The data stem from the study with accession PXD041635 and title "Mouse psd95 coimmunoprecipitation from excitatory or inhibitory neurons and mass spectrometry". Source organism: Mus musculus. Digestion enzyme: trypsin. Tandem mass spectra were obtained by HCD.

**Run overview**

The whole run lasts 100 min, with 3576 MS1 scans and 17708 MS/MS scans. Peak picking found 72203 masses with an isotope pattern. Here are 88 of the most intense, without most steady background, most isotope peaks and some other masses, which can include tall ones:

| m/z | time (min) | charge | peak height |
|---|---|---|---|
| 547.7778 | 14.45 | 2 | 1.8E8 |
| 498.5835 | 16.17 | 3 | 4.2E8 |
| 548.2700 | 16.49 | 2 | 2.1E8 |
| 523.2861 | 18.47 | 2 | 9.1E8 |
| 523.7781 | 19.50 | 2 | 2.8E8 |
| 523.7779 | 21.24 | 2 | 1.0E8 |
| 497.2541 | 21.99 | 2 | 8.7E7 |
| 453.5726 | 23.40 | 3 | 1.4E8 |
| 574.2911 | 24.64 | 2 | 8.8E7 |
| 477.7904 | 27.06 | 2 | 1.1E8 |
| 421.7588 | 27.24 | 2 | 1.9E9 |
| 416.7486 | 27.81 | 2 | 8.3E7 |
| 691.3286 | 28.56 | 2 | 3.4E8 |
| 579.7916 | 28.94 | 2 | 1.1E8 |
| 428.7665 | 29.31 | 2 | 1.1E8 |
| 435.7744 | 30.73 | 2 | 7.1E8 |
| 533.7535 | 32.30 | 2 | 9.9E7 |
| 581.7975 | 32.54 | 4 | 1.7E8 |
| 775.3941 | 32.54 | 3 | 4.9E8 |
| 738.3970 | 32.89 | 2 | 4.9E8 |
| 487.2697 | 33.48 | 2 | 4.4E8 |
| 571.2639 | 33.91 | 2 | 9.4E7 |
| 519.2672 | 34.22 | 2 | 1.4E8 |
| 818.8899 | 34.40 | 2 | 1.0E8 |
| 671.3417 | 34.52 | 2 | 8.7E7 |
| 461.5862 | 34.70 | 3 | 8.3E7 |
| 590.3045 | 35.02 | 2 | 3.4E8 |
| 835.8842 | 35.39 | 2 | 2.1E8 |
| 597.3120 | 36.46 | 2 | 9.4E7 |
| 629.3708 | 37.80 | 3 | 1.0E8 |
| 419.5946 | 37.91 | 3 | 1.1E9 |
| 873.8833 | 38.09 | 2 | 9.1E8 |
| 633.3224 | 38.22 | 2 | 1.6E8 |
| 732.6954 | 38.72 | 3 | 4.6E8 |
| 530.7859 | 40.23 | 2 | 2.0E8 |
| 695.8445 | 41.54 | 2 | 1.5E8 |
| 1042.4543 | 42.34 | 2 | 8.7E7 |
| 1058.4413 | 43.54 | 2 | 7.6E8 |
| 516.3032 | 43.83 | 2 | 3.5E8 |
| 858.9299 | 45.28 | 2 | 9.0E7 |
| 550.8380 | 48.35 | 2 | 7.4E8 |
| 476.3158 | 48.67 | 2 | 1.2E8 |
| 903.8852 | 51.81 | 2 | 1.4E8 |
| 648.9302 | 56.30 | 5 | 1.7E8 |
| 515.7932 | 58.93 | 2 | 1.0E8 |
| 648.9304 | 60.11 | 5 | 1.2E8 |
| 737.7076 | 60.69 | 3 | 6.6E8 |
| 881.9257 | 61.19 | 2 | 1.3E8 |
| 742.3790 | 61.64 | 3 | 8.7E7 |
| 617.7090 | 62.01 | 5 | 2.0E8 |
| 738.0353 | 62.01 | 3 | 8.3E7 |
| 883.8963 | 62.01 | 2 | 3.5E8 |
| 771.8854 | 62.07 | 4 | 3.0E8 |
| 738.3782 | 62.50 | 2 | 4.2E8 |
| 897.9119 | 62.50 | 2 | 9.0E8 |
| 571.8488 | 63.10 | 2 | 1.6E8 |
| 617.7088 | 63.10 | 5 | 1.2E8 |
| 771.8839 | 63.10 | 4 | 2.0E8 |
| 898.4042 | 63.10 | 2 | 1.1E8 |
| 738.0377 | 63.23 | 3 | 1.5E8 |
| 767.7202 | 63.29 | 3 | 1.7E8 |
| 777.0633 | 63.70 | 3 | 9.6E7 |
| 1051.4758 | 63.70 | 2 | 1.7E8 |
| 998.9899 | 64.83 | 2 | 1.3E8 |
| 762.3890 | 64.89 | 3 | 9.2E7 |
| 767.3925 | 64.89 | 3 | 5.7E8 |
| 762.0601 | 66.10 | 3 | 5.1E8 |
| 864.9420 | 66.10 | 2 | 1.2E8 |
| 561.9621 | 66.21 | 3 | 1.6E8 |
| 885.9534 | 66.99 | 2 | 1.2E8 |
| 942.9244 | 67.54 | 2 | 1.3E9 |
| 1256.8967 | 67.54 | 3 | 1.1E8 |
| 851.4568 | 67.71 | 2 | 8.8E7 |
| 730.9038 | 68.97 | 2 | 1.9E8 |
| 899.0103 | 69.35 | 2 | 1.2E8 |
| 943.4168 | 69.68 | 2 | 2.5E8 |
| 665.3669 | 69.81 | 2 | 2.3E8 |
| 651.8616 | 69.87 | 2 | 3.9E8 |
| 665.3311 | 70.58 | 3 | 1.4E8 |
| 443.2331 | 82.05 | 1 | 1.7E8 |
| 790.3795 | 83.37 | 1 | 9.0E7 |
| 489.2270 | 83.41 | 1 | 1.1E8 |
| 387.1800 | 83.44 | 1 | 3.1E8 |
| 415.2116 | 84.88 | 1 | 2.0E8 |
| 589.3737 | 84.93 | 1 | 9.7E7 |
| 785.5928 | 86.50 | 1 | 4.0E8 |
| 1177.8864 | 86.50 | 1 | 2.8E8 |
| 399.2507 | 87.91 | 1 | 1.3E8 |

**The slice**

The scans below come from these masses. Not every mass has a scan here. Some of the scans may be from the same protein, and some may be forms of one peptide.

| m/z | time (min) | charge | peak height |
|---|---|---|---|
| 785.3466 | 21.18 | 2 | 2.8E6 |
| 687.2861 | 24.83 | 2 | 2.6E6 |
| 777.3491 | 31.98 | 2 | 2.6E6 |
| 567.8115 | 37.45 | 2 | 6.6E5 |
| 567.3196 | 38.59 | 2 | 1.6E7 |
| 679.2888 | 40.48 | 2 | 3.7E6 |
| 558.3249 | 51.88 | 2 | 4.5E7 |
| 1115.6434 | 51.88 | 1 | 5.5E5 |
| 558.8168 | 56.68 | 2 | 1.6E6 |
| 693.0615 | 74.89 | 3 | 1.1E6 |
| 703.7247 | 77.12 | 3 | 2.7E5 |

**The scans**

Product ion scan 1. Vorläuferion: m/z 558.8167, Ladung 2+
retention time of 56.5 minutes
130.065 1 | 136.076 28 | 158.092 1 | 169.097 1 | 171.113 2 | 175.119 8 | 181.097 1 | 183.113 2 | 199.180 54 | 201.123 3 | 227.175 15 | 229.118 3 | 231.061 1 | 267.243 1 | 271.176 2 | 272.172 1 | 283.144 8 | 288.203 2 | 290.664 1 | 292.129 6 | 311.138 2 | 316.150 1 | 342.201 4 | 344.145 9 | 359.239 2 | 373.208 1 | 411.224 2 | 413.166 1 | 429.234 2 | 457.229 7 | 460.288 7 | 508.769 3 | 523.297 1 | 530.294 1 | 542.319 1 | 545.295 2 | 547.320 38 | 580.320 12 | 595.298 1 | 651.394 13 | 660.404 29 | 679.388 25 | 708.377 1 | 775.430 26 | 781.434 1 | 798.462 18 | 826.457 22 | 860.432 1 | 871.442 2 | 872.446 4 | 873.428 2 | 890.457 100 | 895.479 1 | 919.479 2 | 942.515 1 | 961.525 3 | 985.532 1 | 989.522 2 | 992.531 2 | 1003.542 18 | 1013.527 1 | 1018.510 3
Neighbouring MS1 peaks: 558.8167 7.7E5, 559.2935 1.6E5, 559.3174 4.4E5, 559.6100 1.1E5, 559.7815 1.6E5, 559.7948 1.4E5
Sequence: LLN(+0.98)DISTALR
Est. probability: 0.99
Protein: Ras/Rap GTPase-activating protein SynGAP (Syngap1, F6SEU4)
Explained peaks: 158.092: y1-NH3, 175.119: y1, 183.113: internal IS-H2O, 199.180: a2, 201.123: internal IS, 227.175: b2, 229.118: internal LN(+0.98), 231.061: internal N(+0.98)D, 271.176: y2-NH3, 288.203: y2, 316.150: internal DIS, 342.201: b3, 344.145: internal LN(+0.98)D, 359.239: y3, 373.208: internal ISTA, 429.234: a4, 457.229: b4, 460.288: y4, 530.294: y5-NH3, 547.320: y5, 660.404: y6, 775.430: y7, 872.446: y8-H2O, 873.428: y8-NH3, 890.457: y8, 942.515: b9, 985.532: y9-H2O, 1003.542: y9

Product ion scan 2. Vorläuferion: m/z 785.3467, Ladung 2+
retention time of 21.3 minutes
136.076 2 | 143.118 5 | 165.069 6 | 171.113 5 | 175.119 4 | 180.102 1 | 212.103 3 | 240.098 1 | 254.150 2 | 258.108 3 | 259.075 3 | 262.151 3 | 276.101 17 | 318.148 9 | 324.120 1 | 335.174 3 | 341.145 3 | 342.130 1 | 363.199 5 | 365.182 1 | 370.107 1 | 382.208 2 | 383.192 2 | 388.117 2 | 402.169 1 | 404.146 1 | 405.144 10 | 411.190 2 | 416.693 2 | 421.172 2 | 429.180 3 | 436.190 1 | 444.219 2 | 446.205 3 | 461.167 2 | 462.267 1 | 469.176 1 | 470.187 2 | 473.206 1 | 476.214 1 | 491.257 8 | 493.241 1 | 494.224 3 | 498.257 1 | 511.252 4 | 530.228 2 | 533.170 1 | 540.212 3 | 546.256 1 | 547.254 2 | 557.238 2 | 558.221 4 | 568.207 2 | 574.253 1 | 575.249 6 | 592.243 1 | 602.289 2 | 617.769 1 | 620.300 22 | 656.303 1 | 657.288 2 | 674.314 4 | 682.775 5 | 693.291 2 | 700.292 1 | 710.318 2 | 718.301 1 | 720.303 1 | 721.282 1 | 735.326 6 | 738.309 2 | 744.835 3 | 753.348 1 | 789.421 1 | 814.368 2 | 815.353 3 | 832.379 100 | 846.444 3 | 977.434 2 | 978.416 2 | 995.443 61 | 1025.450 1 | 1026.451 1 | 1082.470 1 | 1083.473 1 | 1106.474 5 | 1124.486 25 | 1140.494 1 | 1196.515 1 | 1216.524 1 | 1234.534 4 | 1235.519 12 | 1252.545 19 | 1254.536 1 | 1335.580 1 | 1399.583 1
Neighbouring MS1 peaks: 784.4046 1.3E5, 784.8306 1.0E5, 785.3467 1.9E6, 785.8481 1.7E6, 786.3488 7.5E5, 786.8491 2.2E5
Sequence: GLM(+15.99)QEYPDEQTSR
Est. probability: 0.99
Protein: Ras/Rap GTPase-activating protein SynGAP (Syngap1, F6SEU4)
Explained peaks: 136.076: imm Y, 143.118: a2, 171.113: b2, 175.119: y1, 240.098: internal QE-H2O, 254.150: b3-CH4SO, 258.108: internal QE, 262.151: y2, 276.101: internal M(+15.99)Q, 318.148: b3, 324.120: internal PDE-H2O, 342.130: internal PDE, 363.199: y3, 382.208: b4-CH4SO, 405.144: internal M(+15.99)QE, 416.693: y7(2+), 421.172: internal QEY, 429.180: b4-NH3, 446.205: b4, 470.187: internal PDEQ, 491.257: y4, 511.252: b5-CH4SO, 547.254: a5, 557.238: b5-H2O, 558.221: b5-NH3, 568.207: internal M(+15.99)QEY, 575.249: b5, 602.289: y5-H2O, 617.769: y10-H2O(2+), 620.300: y5, 674.314: b6-CH4SO, 700.292: y11(2+), 710.318: a6, 718.301: y6-NH3, 720.303: b6-H2O, 721.282: b6-NH3, 735.326: y6, 738.309: b6, 753.348: precursor-CH4SO(2+), 814.368: y7-H2O, 815.353: y7-NH3, 832.379: y7, 977.434: y8-H2O, 978.416: y8-NH3, 995.443: y8, 1106.474: y9-H2O, 1124.486: y9, 1234.534: y10-H2O, 1235.519: y10-NH3, 1252.545: y10, 1335.580: y11-CH4SO, 1399.583: y11

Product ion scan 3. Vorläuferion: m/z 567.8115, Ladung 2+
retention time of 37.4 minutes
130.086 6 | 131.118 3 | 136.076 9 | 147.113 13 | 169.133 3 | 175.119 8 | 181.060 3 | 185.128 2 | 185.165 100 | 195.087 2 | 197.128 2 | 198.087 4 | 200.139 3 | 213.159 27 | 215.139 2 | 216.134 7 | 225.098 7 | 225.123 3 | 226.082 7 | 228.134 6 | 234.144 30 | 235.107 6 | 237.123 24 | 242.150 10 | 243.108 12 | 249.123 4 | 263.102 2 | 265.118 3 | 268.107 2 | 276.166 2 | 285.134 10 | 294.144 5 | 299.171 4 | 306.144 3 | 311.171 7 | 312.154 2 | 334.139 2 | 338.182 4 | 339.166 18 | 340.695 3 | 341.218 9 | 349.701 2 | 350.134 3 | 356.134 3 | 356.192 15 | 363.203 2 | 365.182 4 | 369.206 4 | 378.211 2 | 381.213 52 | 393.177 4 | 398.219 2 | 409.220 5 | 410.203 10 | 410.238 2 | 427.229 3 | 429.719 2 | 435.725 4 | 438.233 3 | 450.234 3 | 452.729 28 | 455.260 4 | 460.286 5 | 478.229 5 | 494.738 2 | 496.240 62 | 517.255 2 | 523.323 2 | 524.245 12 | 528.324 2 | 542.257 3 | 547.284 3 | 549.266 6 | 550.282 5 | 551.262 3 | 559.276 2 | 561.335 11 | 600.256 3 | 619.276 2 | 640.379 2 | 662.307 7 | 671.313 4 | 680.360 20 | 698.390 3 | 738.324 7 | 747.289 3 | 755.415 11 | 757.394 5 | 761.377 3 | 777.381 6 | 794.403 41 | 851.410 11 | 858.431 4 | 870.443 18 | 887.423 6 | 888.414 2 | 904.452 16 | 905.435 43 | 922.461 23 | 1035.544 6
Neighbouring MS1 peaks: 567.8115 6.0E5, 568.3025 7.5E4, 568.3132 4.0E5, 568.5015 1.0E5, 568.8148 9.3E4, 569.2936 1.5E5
Sequence: VIQNLAN(+0.98)FSK
Est. probability: 0.99
Protein: Ras/Rap GTPase-activating protein SynGAP (Syngap1, F6SEU4)
Explained peaks: 130.086: y1-NH3, 147.113: y1, 185.128: internal LA, 185.165: a2, 200.139: internal NL-CO, 213.159: b2, 216.134: y2-H2O, 228.134: internal NL, 234.144: y2, 235.107: internal FS, 242.150: internal IQ, 243.108: internal QN, 263.102: internal N(+0.98)F, 299.171: internal NLA, 334.139: internal AN(+0.98)F, 341.218: b3, 350.134: internal N(+0.98)FS, 356.192: internal IQN, 363.203: y3-H2O, 381.213: y3, 427.229: internal QNLA, 438.233: b4-NH3, 452.729: y8-H2O(2+), 455.260: b4, 478.229: y4-H2O, 496.240: y4, 549.266: y5-H2O, 680.360: y6, 777.381: y7-NH3, 794.403: y7, 904.452: y8-H2O, 905.435: y8-NH3, 922.461: y8, 1035.544: y9

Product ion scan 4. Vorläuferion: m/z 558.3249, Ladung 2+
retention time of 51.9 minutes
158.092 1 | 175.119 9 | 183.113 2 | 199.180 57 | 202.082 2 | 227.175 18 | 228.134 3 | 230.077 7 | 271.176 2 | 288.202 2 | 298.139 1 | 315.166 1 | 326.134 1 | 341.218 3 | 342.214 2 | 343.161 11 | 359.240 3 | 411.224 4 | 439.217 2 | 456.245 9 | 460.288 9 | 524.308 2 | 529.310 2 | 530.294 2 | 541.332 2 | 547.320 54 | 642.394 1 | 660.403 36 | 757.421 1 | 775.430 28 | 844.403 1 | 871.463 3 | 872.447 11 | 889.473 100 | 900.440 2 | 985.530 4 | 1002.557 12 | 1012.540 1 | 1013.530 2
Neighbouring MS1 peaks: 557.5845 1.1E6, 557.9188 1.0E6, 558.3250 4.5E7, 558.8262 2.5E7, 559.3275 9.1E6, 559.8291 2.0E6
Relative to scan 1, the neutral mass is about 0.98 Da lighter. Recurring here: scan 1's b2, y1, y2, y3, y4, y5, y6 and y7. Moved by the same mass: scan 1's b3 to 341.218, b4 to 456.245, y8 to 889.473, y9 to 1002.557.
Sequence: LLNDISTALR
Est. probability: 0.99
Protein: Ras/Rap GTPase-activating protein SynGAP (Syngap1, F6SEU4)
Explained peaks: 158.092: y1-NH3, 175.119: y1, 199.180: a2, 202.082: internal ND-CO, 227.175: b2, 228.134: internal LN, 230.077: internal ND, 271.176: y2-NH3, 288.202: y2, 341.218: b3, 342.214: y3-NH3, 343.161: internal LND, 359.240: y3, 439.217: b4-NH3, 456.245: b4, 460.288: y4, 529.310: y5-H2O, 530.294: y5-NH3, 547.320: y5, 642.394: y6-H2O, 660.403: y6, 775.430: y7, 871.463: y8-H2O, 872.447: y8-NH3, 889.473: y8, 985.530: y9-NH3, 1002.557: y9

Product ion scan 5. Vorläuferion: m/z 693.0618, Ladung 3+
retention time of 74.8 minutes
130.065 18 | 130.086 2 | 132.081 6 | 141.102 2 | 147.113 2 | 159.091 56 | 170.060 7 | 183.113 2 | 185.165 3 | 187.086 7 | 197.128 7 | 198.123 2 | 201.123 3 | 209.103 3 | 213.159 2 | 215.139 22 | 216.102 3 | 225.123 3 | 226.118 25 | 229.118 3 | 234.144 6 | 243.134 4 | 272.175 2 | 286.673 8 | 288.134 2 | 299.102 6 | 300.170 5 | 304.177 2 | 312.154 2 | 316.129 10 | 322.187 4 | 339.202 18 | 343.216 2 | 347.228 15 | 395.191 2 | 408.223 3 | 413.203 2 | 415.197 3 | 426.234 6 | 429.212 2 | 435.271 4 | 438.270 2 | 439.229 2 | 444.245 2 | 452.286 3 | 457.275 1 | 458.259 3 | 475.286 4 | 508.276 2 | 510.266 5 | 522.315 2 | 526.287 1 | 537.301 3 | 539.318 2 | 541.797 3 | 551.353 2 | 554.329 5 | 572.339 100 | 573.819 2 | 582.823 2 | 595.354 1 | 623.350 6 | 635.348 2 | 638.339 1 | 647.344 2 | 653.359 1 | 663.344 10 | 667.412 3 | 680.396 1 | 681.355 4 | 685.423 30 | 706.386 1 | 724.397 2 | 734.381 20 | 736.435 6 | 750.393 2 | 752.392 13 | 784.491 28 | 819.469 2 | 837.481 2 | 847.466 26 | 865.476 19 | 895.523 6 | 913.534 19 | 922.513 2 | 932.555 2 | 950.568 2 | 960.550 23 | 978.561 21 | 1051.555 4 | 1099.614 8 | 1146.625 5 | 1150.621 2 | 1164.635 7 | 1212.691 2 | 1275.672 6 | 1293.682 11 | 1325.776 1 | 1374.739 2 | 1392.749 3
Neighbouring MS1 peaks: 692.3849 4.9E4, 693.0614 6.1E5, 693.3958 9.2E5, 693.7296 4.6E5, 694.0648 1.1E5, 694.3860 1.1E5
Sequence: ELSTLHALLWEVLPQLSK
Est. probability: 0.99
Protein: Ras/Rap GTPase-activating protein SynGAP (Syngap1, F6SEU4)
Explained peaks: 130.086: y1-NH3, 147.113: y1, 159.091: imm W, 183.113: internal LS-H2O, 185.165: internal VL-CO, 198.123: internal PQ-CO, 201.123: internal LS, 209.103: internal HA, 213.159: internal VL, 215.139: a2, 225.123: b2-H2O, 226.118: internal PQ, 229.118: internal EV, 234.144: y2, 243.134: b2, 272.175: internal LW-CO, 286.673: y5(2+), 288.134: internal WE-CO, 300.170: internal LW, 312.154: b3-H2O, 316.129: internal WE, 322.187: internal LHA, 339.202: internal LPQ, 343.216: y6(2+), 347.228: y3, 413.203: b4-H2O, 415.197: internal WEV, 426.234: internal PQLS, 429.212: internal LWE, 435.271: internal LHAL, 438.270: internal VLPQ, 439.229: internal STLH, 452.286: internal LPQL, 457.275: y8(2+), 458.259: y4-NH3, 475.286: y4, 526.287: b5-H2O, 541.797: y9-NH3(2+), 554.329: y5-H2O, 572.339: y5, 573.819: b10-H2O(2+), 582.823: b10(2+), 638.339: b11-H2O(2+), 647.344: b11(2+), 653.359: a6, 663.344: b6-H2O, 667.412: y6-H2O, 681.355: b6, 685.423: y6, 724.397: a7, 734.381: b7-H2O, 752.392: b7, 784.491: y7, 837.481: a8, 847.466: b8-H2O, 865.476: b8, 895.523: y8-H2O, 913.534: y8, 922.513: b16(2+), 950.568: a9, 960.550: b9-H2O, 978.561: b9, 1099.614: y9, 1146.625: b10-H2O, 1164.635: b10, 1212.691: y10, 1275.672: b11-H2O, 1293.682: b11, 1325.776: y11, 1374.739: b12-H2O, 1392.749: b12

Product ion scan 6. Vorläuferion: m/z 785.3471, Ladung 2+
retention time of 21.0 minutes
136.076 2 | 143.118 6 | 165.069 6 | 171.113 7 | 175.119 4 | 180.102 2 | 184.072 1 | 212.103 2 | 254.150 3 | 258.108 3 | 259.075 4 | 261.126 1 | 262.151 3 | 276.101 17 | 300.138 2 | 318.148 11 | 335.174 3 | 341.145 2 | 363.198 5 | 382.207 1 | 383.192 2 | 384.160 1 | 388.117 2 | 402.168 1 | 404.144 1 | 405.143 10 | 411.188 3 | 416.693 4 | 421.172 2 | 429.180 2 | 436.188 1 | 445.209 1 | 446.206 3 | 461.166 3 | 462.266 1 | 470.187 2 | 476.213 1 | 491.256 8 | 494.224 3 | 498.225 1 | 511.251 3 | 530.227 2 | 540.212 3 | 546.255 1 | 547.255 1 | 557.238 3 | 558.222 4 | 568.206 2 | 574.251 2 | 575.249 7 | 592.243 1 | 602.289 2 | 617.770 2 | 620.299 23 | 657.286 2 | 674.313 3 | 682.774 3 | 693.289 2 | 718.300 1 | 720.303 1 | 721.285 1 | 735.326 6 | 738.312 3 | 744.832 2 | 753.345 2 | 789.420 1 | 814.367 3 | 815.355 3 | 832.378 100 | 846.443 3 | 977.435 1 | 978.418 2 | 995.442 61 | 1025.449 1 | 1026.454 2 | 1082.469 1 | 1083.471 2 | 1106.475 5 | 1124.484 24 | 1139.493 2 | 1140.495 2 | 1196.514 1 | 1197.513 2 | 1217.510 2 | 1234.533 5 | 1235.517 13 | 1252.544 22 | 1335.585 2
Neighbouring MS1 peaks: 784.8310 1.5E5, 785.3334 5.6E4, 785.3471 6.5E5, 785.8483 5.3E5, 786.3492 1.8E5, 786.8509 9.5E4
Same precursor as scan 2 and at about the same time. The peaks in common include that scan's y4, y5, y6, y7, y7(2+), y8, y9 and y10.
Sequence: GLM(+15.99)QEYPDEQTSR
Est. probability: 0.99
Protein: Ras/Rap GTPase-activating protein SynGAP (Syngap1, F6SEU4)
Explained peaks: 136.076: imm Y, 143.118: a2, 171.113: b2, 175.119: y1, 254.150: b3-CH4SO, 258.108: internal QE, 261.126: internal LM(+15.99), 262.151: y2, 276.101: internal M(+15.99)Q, 300.138: b3-H2O, 318.148: b3, 363.198: y3, 382.207: b4-CH4SO, 405.143: internal M(+15.99)QE, 416.693: y7(2+), 421.172: internal QEY, 429.180: b4-NH3, 446.206: b4, 470.187: internal PDEQ, 491.256: y4, 498.225: y8(2+), 511.251: b5-CH4SO, 547.255: a5, 557.238: b5-H2O, 558.222: b5-NH3, 568.206: internal M(+15.99)QEY, 575.249: b5, 602.289: y5-H2O, 617.770: y10-H2O(2+), 620.299: y5, 674.313: b6-CH4SO, 718.300: y6-NH3, 720.303: b6-H2O, 721.285: b6-NH3, 735.326: y6, 738.312: b6, 753.345: precursor-CH4SO(2+), 814.367: y7-H2O, 815.355: y7-NH3, 832.378: y7, 977.435: y8-H2O, 978.418: y8-NH3, 995.442: y8, 1106.475: y9-H2O, 1124.484: y9, 1234.533: y10-H2O, 1235.517: y10-NH3, 1252.544: y10, 1335.585: y11-CH4SO

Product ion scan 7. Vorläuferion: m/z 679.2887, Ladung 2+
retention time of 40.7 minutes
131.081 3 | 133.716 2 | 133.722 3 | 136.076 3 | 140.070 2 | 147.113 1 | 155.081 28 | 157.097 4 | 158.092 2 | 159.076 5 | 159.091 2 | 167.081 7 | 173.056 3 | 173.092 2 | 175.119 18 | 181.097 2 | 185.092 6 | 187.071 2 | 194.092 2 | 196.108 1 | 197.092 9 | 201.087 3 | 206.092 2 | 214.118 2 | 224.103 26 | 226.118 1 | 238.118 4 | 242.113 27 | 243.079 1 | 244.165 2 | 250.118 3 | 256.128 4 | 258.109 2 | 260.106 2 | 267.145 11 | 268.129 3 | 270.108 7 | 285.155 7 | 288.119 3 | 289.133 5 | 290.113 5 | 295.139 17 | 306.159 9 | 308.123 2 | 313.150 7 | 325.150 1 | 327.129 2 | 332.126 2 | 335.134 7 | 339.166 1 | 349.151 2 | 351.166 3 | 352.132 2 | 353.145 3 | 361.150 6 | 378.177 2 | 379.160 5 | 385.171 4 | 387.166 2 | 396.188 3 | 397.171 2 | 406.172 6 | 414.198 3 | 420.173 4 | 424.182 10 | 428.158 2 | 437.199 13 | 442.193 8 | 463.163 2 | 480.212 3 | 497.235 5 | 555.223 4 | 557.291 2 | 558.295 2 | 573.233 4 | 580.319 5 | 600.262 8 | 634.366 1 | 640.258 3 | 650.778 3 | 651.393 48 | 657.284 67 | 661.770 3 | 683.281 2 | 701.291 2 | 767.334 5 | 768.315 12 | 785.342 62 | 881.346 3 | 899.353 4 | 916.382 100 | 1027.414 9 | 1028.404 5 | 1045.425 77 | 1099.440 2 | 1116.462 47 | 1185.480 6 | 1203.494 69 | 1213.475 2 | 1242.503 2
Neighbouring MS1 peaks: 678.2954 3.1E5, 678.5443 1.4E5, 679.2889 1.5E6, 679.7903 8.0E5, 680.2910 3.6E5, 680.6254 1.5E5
Sequence: GPSAEMQGYMMR
Est. probability: 0.99
Protein: Ras/Rap GTPase-activating protein SynGAP (Syngap1, F6SEU4)
Explained peaks: 131.081: internal SA-CO, 136.076: imm Y, 155.081: b2, 157.097: internal PS-CO, 158.092: y1-NH3, 159.076: internal SA, 167.081: internal PS-H2O, 173.092: internal AE-CO, 175.119: y1, 185.092: internal PS, 201.087: internal AE, 214.118: a3, 224.103: b3-H2O, 238.118: internal PSA-H2O, 242.113: b3, 256.128: internal PSA, 260.106: internal MQ, 270.108: internal SAE-H2O, 285.155: a4, 288.119: internal SAE, 289.133: y2-NH3, 295.139: b4-H2O, 306.159: y2, 313.150: b4, 332.126: internal AEM, 349.151: internal QGY, 352.132: internal GYM, 385.171: internal PSAE, 414.198: a5, 420.173: y3-NH3, 424.182: b5-H2O, 437.199: y3, 442.193: b5, 555.223: b6-H2O, 573.233: b6, 600.262: y4, 640.258: y5-NH3, 650.778: y11(2+), 657.284: y5, 683.281: b7-H2O, 701.291: b7, 768.315: y6-NH3, 785.342: y6, 899.353: y7-NH3, 916.382: y7, 1027.414: y8-H2O, 1028.404: y8-NH3, 1045.425: y8, 1099.440: y9-NH3, 1116.462: y9, 1185.480: y10-H2O, 1203.494: y10

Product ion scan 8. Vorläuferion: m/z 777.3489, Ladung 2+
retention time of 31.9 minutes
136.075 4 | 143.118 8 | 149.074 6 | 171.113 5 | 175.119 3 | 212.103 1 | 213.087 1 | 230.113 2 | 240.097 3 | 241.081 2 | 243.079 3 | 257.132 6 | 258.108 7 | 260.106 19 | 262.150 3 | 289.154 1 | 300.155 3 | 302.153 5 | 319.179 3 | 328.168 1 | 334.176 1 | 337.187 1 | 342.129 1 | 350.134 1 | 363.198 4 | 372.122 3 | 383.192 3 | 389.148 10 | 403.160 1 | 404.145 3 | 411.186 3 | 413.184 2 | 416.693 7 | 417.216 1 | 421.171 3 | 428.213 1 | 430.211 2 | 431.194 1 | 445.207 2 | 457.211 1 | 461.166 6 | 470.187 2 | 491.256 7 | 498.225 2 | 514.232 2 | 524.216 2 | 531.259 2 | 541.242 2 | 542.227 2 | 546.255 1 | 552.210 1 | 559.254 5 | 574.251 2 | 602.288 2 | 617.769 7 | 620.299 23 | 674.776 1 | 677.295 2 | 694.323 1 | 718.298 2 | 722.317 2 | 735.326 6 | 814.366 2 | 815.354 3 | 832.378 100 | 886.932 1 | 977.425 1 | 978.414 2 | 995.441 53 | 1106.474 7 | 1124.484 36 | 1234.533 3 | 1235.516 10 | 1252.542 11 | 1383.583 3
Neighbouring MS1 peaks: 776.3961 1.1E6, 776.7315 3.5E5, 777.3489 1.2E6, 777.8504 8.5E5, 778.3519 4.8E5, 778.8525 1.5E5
Compared with scan 2, this peptide measures about 16.00 Da lighter. The peaks in common include scan 2's y4, y5, y6, y7, y7(2+), y8, y9 and y10. Shifted by that mass: that scan's b3 to 302.153, b4 to 430.211, b5 to 559.254, b6 to 722.317, y11 to 1383.583.
Sequence: GLMQEYPDEQTSR
Est. probability: 0.99
Protein: Ras/Rap GTPase-activating protein SynGAP (Syngap1, F6SEU4)
Explained peaks: 136.075: imm Y, 143.118: a2, 171.113: b2, 175.119: y1, 212.103: internal QT-H2O, 213.087: internal PD, 230.113: internal QT, 240.097: internal QE-H2O, 258.108: internal QE, 260.106: internal MQ, 262.150: y2, 302.153: b3, 342.129: internal PDE, 363.198: y3, 389.148: internal MQE, 403.160: internal QEY-H2O, 413.184: b4-NH3, 416.693: y7(2+), 421.171: internal QEY, 430.211: b4, 470.187: internal PDEQ, 491.256: y4, 498.225: y8(2+), 531.259: a5, 541.242: b5-H2O, 542.227: b5-NH3, 552.210: internal MQEY, 559.254: b5, 602.288: y5-H2O, 617.769: y10-H2O(2+), 620.299: y5, 694.323: a6, 718.298: y6-NH3, 722.317: b6, 735.326: y6, 814.366: y7-H2O, 815.354: y7-NH3, 832.378: y7, 977.425: y8-H2O, 978.414: y8-NH3, 995.441: y8, 1106.474: y9-H2O, 1124.484: y9, 1234.533: y10-H2O, 1235.516: y10-NH3, 1252.542: y10, 1383.583: y11

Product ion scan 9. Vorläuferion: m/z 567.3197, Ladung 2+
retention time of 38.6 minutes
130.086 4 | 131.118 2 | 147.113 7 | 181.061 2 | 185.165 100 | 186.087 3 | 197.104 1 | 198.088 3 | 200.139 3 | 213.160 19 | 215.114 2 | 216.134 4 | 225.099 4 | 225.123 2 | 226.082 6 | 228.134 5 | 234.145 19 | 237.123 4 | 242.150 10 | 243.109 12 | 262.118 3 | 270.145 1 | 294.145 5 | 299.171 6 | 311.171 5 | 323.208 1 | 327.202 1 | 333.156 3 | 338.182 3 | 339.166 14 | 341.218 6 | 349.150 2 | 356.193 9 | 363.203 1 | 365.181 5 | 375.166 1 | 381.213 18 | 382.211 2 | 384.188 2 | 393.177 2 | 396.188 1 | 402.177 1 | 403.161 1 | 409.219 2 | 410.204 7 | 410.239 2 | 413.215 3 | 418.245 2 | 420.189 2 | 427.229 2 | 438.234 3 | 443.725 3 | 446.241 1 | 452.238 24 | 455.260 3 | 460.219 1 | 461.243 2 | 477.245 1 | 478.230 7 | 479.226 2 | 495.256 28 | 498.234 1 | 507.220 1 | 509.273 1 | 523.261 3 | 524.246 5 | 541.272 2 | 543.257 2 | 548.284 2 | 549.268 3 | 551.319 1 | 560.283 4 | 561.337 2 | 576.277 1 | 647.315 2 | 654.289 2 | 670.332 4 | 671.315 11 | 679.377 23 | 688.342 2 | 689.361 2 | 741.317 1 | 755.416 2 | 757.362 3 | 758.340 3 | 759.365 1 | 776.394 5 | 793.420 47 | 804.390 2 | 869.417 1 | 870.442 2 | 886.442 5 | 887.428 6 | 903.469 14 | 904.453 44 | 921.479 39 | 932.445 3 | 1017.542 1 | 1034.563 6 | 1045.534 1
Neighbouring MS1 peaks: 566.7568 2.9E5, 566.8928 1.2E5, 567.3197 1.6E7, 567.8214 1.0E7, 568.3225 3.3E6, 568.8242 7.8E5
Against scan 3, this peptide measures about 0.98 Da lighter. The peaks in common include scan 3's b2, b3, b4, y1, y2 and y3. Shifted by that mass: scan 3's y4 to 495.256, y6 to 679.377, y7 to 793.420, y8 to 921.479, y9 to 1034.563.
Sequence: VIQNLANFSK
Est. probability: 0.99
Protein: Ras/Rap GTPase-activating protein SynGAP (Syngap1, F6SEU4)
Explained peaks: 130.086: y1-NH3, 147.113: y1, 185.165: a2, 186.087: internal AN, 200.139: internal NL-CO, 213.160: b2, 215.114: internal QN-CO, 216.134: y2-H2O, 228.134: internal NL, 234.145: y2, 242.150: internal IQ, 243.109: internal QN, 262.118: internal NF, 299.171: internal NLA, 323.208: b3-H2O, 333.156: internal ANF, 341.218: b3, 349.150: internal NFS, 356.193: internal IQN, 363.203: y3-H2O, 381.213: y3, 413.215: internal NLAN, 420.189: internal ANFS, 427.229: internal QNLA, 438.234: b4-NH3, 446.241: internal LANF, 452.238: y8-H2O(2+), 455.260: b4, 461.243: y8(2+), 477.245: y4-H2O, 478.230: y4-NH3, 495.256: y4, 509.273: y9-NH3(2+), 548.284: y5-H2O, 549.268: y5-NH3, 551.319: b5-NH3, 679.377: y6, 776.394: y7-NH3, 793.420: y7, 903.469: y8-H2O, 904.453: y8-NH3, 921.479: y8, 1017.542: y9-NH3, 1034.563: y9

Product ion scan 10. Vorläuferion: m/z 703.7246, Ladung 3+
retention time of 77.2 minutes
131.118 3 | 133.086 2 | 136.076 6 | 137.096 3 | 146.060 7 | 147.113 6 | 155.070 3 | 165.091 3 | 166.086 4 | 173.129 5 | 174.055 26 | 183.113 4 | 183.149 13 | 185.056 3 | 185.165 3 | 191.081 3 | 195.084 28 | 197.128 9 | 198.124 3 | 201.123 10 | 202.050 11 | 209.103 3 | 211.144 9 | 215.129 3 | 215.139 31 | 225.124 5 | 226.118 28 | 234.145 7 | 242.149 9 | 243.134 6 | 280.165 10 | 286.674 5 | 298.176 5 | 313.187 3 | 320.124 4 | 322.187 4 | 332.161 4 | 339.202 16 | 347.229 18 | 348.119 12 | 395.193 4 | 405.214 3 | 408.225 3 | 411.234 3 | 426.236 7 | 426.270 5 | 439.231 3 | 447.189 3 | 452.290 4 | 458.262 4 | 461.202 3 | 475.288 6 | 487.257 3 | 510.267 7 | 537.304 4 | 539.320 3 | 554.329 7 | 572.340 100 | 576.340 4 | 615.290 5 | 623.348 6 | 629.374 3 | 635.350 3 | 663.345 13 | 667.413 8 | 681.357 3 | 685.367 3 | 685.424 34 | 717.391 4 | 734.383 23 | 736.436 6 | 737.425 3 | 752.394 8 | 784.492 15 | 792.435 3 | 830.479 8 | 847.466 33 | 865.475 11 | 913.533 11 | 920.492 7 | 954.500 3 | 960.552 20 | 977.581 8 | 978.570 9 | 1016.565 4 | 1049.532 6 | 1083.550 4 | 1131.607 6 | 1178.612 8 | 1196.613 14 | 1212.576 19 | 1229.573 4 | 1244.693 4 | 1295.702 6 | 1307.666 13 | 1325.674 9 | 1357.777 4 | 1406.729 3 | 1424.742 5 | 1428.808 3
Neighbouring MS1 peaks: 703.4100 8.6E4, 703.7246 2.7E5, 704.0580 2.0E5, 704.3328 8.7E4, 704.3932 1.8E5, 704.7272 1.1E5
Against scan 5, the neutral mass is about 31.99 Da heavier. Recurring here: that scan's y2, y3, y4, y5, y5(2+), y6, y7 and y8. Shifted by that mass, divided by the ion's charge: scan 5's b11 to 1325.674, b11(2+) to 663.345, b12 to 1424.742, y9 to 1131.607, y10 to 1244.693.
Sequence: ELSTLHALLW(+31.99)EVLPQLSK
Est. probability: 0.90
Protein: Ras/Rap GTPase-activating protein SynGAP (Syngap1, F6SEU4)
Explained peaks: 147.113: y1, 173.129: internal LS-CO, 183.113: internal LS-H2O, 183.149: internal LP-CO, 198.124: internal PQ-CO, 201.123: internal LS, 209.103: internal HA, 211.144: internal LP, 215.139: a2, 225.124: b2-H2O, 226.118: internal PQ, 234.145: y2, 242.149: internal QL, 243.134: b2, 286.674: y5(2+), 320.124: internal W(+31.99)E-CO, 322.187: internal LHA, 332.161: internal LW(+31.99), 339.202: internal LPQ, 347.229: y3, 348.119: internal W(+31.99)E, 426.236: internal PQLS, 439.231: internal STLH, 447.189: internal W(+31.99)EV, 452.290: internal LPQL, 458.262: y4-NH3, 461.202: internal LW(+31.99)E, 475.288: y4, 554.329: y5-H2O, 572.340: y5, 663.345: b11(2+), 667.413: y6-H2O, 681.357: b6, 685.424: y6, 734.383: b7-H2O, 752.394: b7, 784.492: y7, 847.466: b8-H2O, 865.475: b8, 913.533: y8, 960.552: b9-H2O, 978.570: b9, 1131.607: y9, 1178.612: b10-H2O, 1244.693: y10, 1307.666: b11-H2O, 1325.674: b11, 1357.777: y11, 1406.729: b12-H2O, 1424.742: b12, 1428.808: y12

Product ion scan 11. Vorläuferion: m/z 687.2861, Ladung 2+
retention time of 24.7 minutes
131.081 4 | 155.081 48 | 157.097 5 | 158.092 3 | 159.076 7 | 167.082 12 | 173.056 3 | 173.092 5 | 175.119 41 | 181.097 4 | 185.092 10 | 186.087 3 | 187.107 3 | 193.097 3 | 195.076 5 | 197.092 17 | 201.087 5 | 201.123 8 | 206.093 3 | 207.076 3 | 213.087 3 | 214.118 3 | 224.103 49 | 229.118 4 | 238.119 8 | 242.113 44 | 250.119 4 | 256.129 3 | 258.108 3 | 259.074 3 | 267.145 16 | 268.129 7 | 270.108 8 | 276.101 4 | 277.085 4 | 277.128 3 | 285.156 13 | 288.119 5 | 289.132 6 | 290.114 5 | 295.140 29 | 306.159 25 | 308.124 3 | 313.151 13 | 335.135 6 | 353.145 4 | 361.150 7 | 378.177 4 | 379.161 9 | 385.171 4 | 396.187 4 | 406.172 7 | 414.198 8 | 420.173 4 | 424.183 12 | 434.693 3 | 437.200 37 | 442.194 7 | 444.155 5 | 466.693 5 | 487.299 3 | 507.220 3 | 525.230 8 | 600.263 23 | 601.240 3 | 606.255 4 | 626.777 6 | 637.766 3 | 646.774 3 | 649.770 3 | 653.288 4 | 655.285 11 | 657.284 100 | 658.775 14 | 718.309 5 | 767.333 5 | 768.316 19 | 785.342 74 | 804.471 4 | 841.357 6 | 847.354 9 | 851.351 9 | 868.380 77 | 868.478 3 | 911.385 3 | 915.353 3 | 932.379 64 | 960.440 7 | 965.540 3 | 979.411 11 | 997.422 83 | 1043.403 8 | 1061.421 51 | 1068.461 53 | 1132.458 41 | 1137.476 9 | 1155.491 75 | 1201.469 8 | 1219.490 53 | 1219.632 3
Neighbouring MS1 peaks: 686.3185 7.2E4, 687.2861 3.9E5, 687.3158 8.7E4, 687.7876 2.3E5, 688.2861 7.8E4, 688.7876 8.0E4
Compared with scan 7, the neutral mass is about 15.99 Da heavier. The peaks in common include that scan's b4, b5, y1, y2, y3, y4, y5 and y6. Moved by the same mass, divided by the ion's charge: that scan's y7 to 932.379, y8 to 1061.421, y9 to 1132.458, y10 to 1219.490, y11(2+) to 658.775.
Sequence: GPSAEM(+15.99)QGYMMR
Est. probability: 0.99
Protein: Ras/Rap GTPase-activating protein SynGAP (Syngap1, F6SEU4)
Explained peaks: 131.081: internal SA-CO, 155.081: b2, 157.097: internal PS-CO, 158.092: y1-NH3, 159.076: internal SA, 167.082: internal PS-H2O, 173.092: internal AE-CO, 175.119: y1, 185.092: internal PS, 186.087: internal QG, 201.087: internal AE, 214.118: a3, 224.103: b3-H2O, 238.119: internal PSA-H2O, 242.113: b3, 256.129: internal PSA, 259.074: internal EM(+15.99)-H2O, 270.108: internal SAE-H2O, 276.101: internal M(+15.99)Q, 277.085: internal EM(+15.99), 285.156: a4, 288.119: internal SAE, 289.132: y2-NH3, 295.140: b4-H2O, 306.159: y2, 313.151: b4, 385.171: internal PSAE, 414.198: a5, 420.173: y3-NH3, 424.183: b5-H2O, 434.693: y7-CH4SO(2+), 437.200: y3, 442.194: b5, 466.693: y7(2+), 525.230: b6-CH4SO, 600.263: y4, 601.240: y10-H2O(2+), 626.777: y11-CH4SO(2+), 649.770: y11-H2O(2+), 653.288: b7-CH4SO, 655.285: precursor-CH4SO(2+), 657.284: y5, 658.775: y11(2+), 768.316: y6-NH3, 785.342: y6, 868.380: y7-CH4SO, 915.353: y7-NH3, 932.379: y7, 997.422: y8-CH4SO, 1043.403: y8-H2O, 1061.421: y8, 1068.461: y9-CH4SO, 1132.458: y9, 1155.491: y10-CH4SO, 1201.469: y10-H2O, 1219.490: y10

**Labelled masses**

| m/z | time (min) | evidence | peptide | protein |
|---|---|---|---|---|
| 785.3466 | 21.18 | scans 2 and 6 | GLM(+15.99)QEYPDEQTSR | Syngap1 |
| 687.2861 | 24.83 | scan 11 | GPSAEM(+15.99)QGYMMR | Syngap1 |
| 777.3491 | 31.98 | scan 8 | GLMQEYPDEQTSR | Syngap1 |
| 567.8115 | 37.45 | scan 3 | VIQNLAN(+0.98)FSK | Syngap1 |
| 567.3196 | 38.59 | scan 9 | VIQNLANFSK | Syngap1 |
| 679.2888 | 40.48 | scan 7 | GPSAEMQGYMMR | Syngap1 |
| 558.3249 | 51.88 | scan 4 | LLNDISTALR | Syngap1 |
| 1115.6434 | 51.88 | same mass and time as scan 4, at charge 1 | LLNDISTALR | Syngap1 |
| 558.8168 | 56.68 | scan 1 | LLN(+0.98)DISTALR | Syngap1 |
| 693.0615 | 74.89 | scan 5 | ELSTLHALLWEVLPQLSK | Syngap1 |
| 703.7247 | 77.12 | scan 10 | ELSTLHALLW(+31.99)EVLPQLSK | Syngap1 |

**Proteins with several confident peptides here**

- Scans 1, 2, 3, 4, 5, 6, 7, 8, 9, 10 and 11: 5 peptides of Ras/Rap GTPase-activating protein SynGAP (Syngap1, F6SEU4). These scans cover residues 609-621, 629-638, 688-705, 717-726 and 750-761 of its 1340 residues.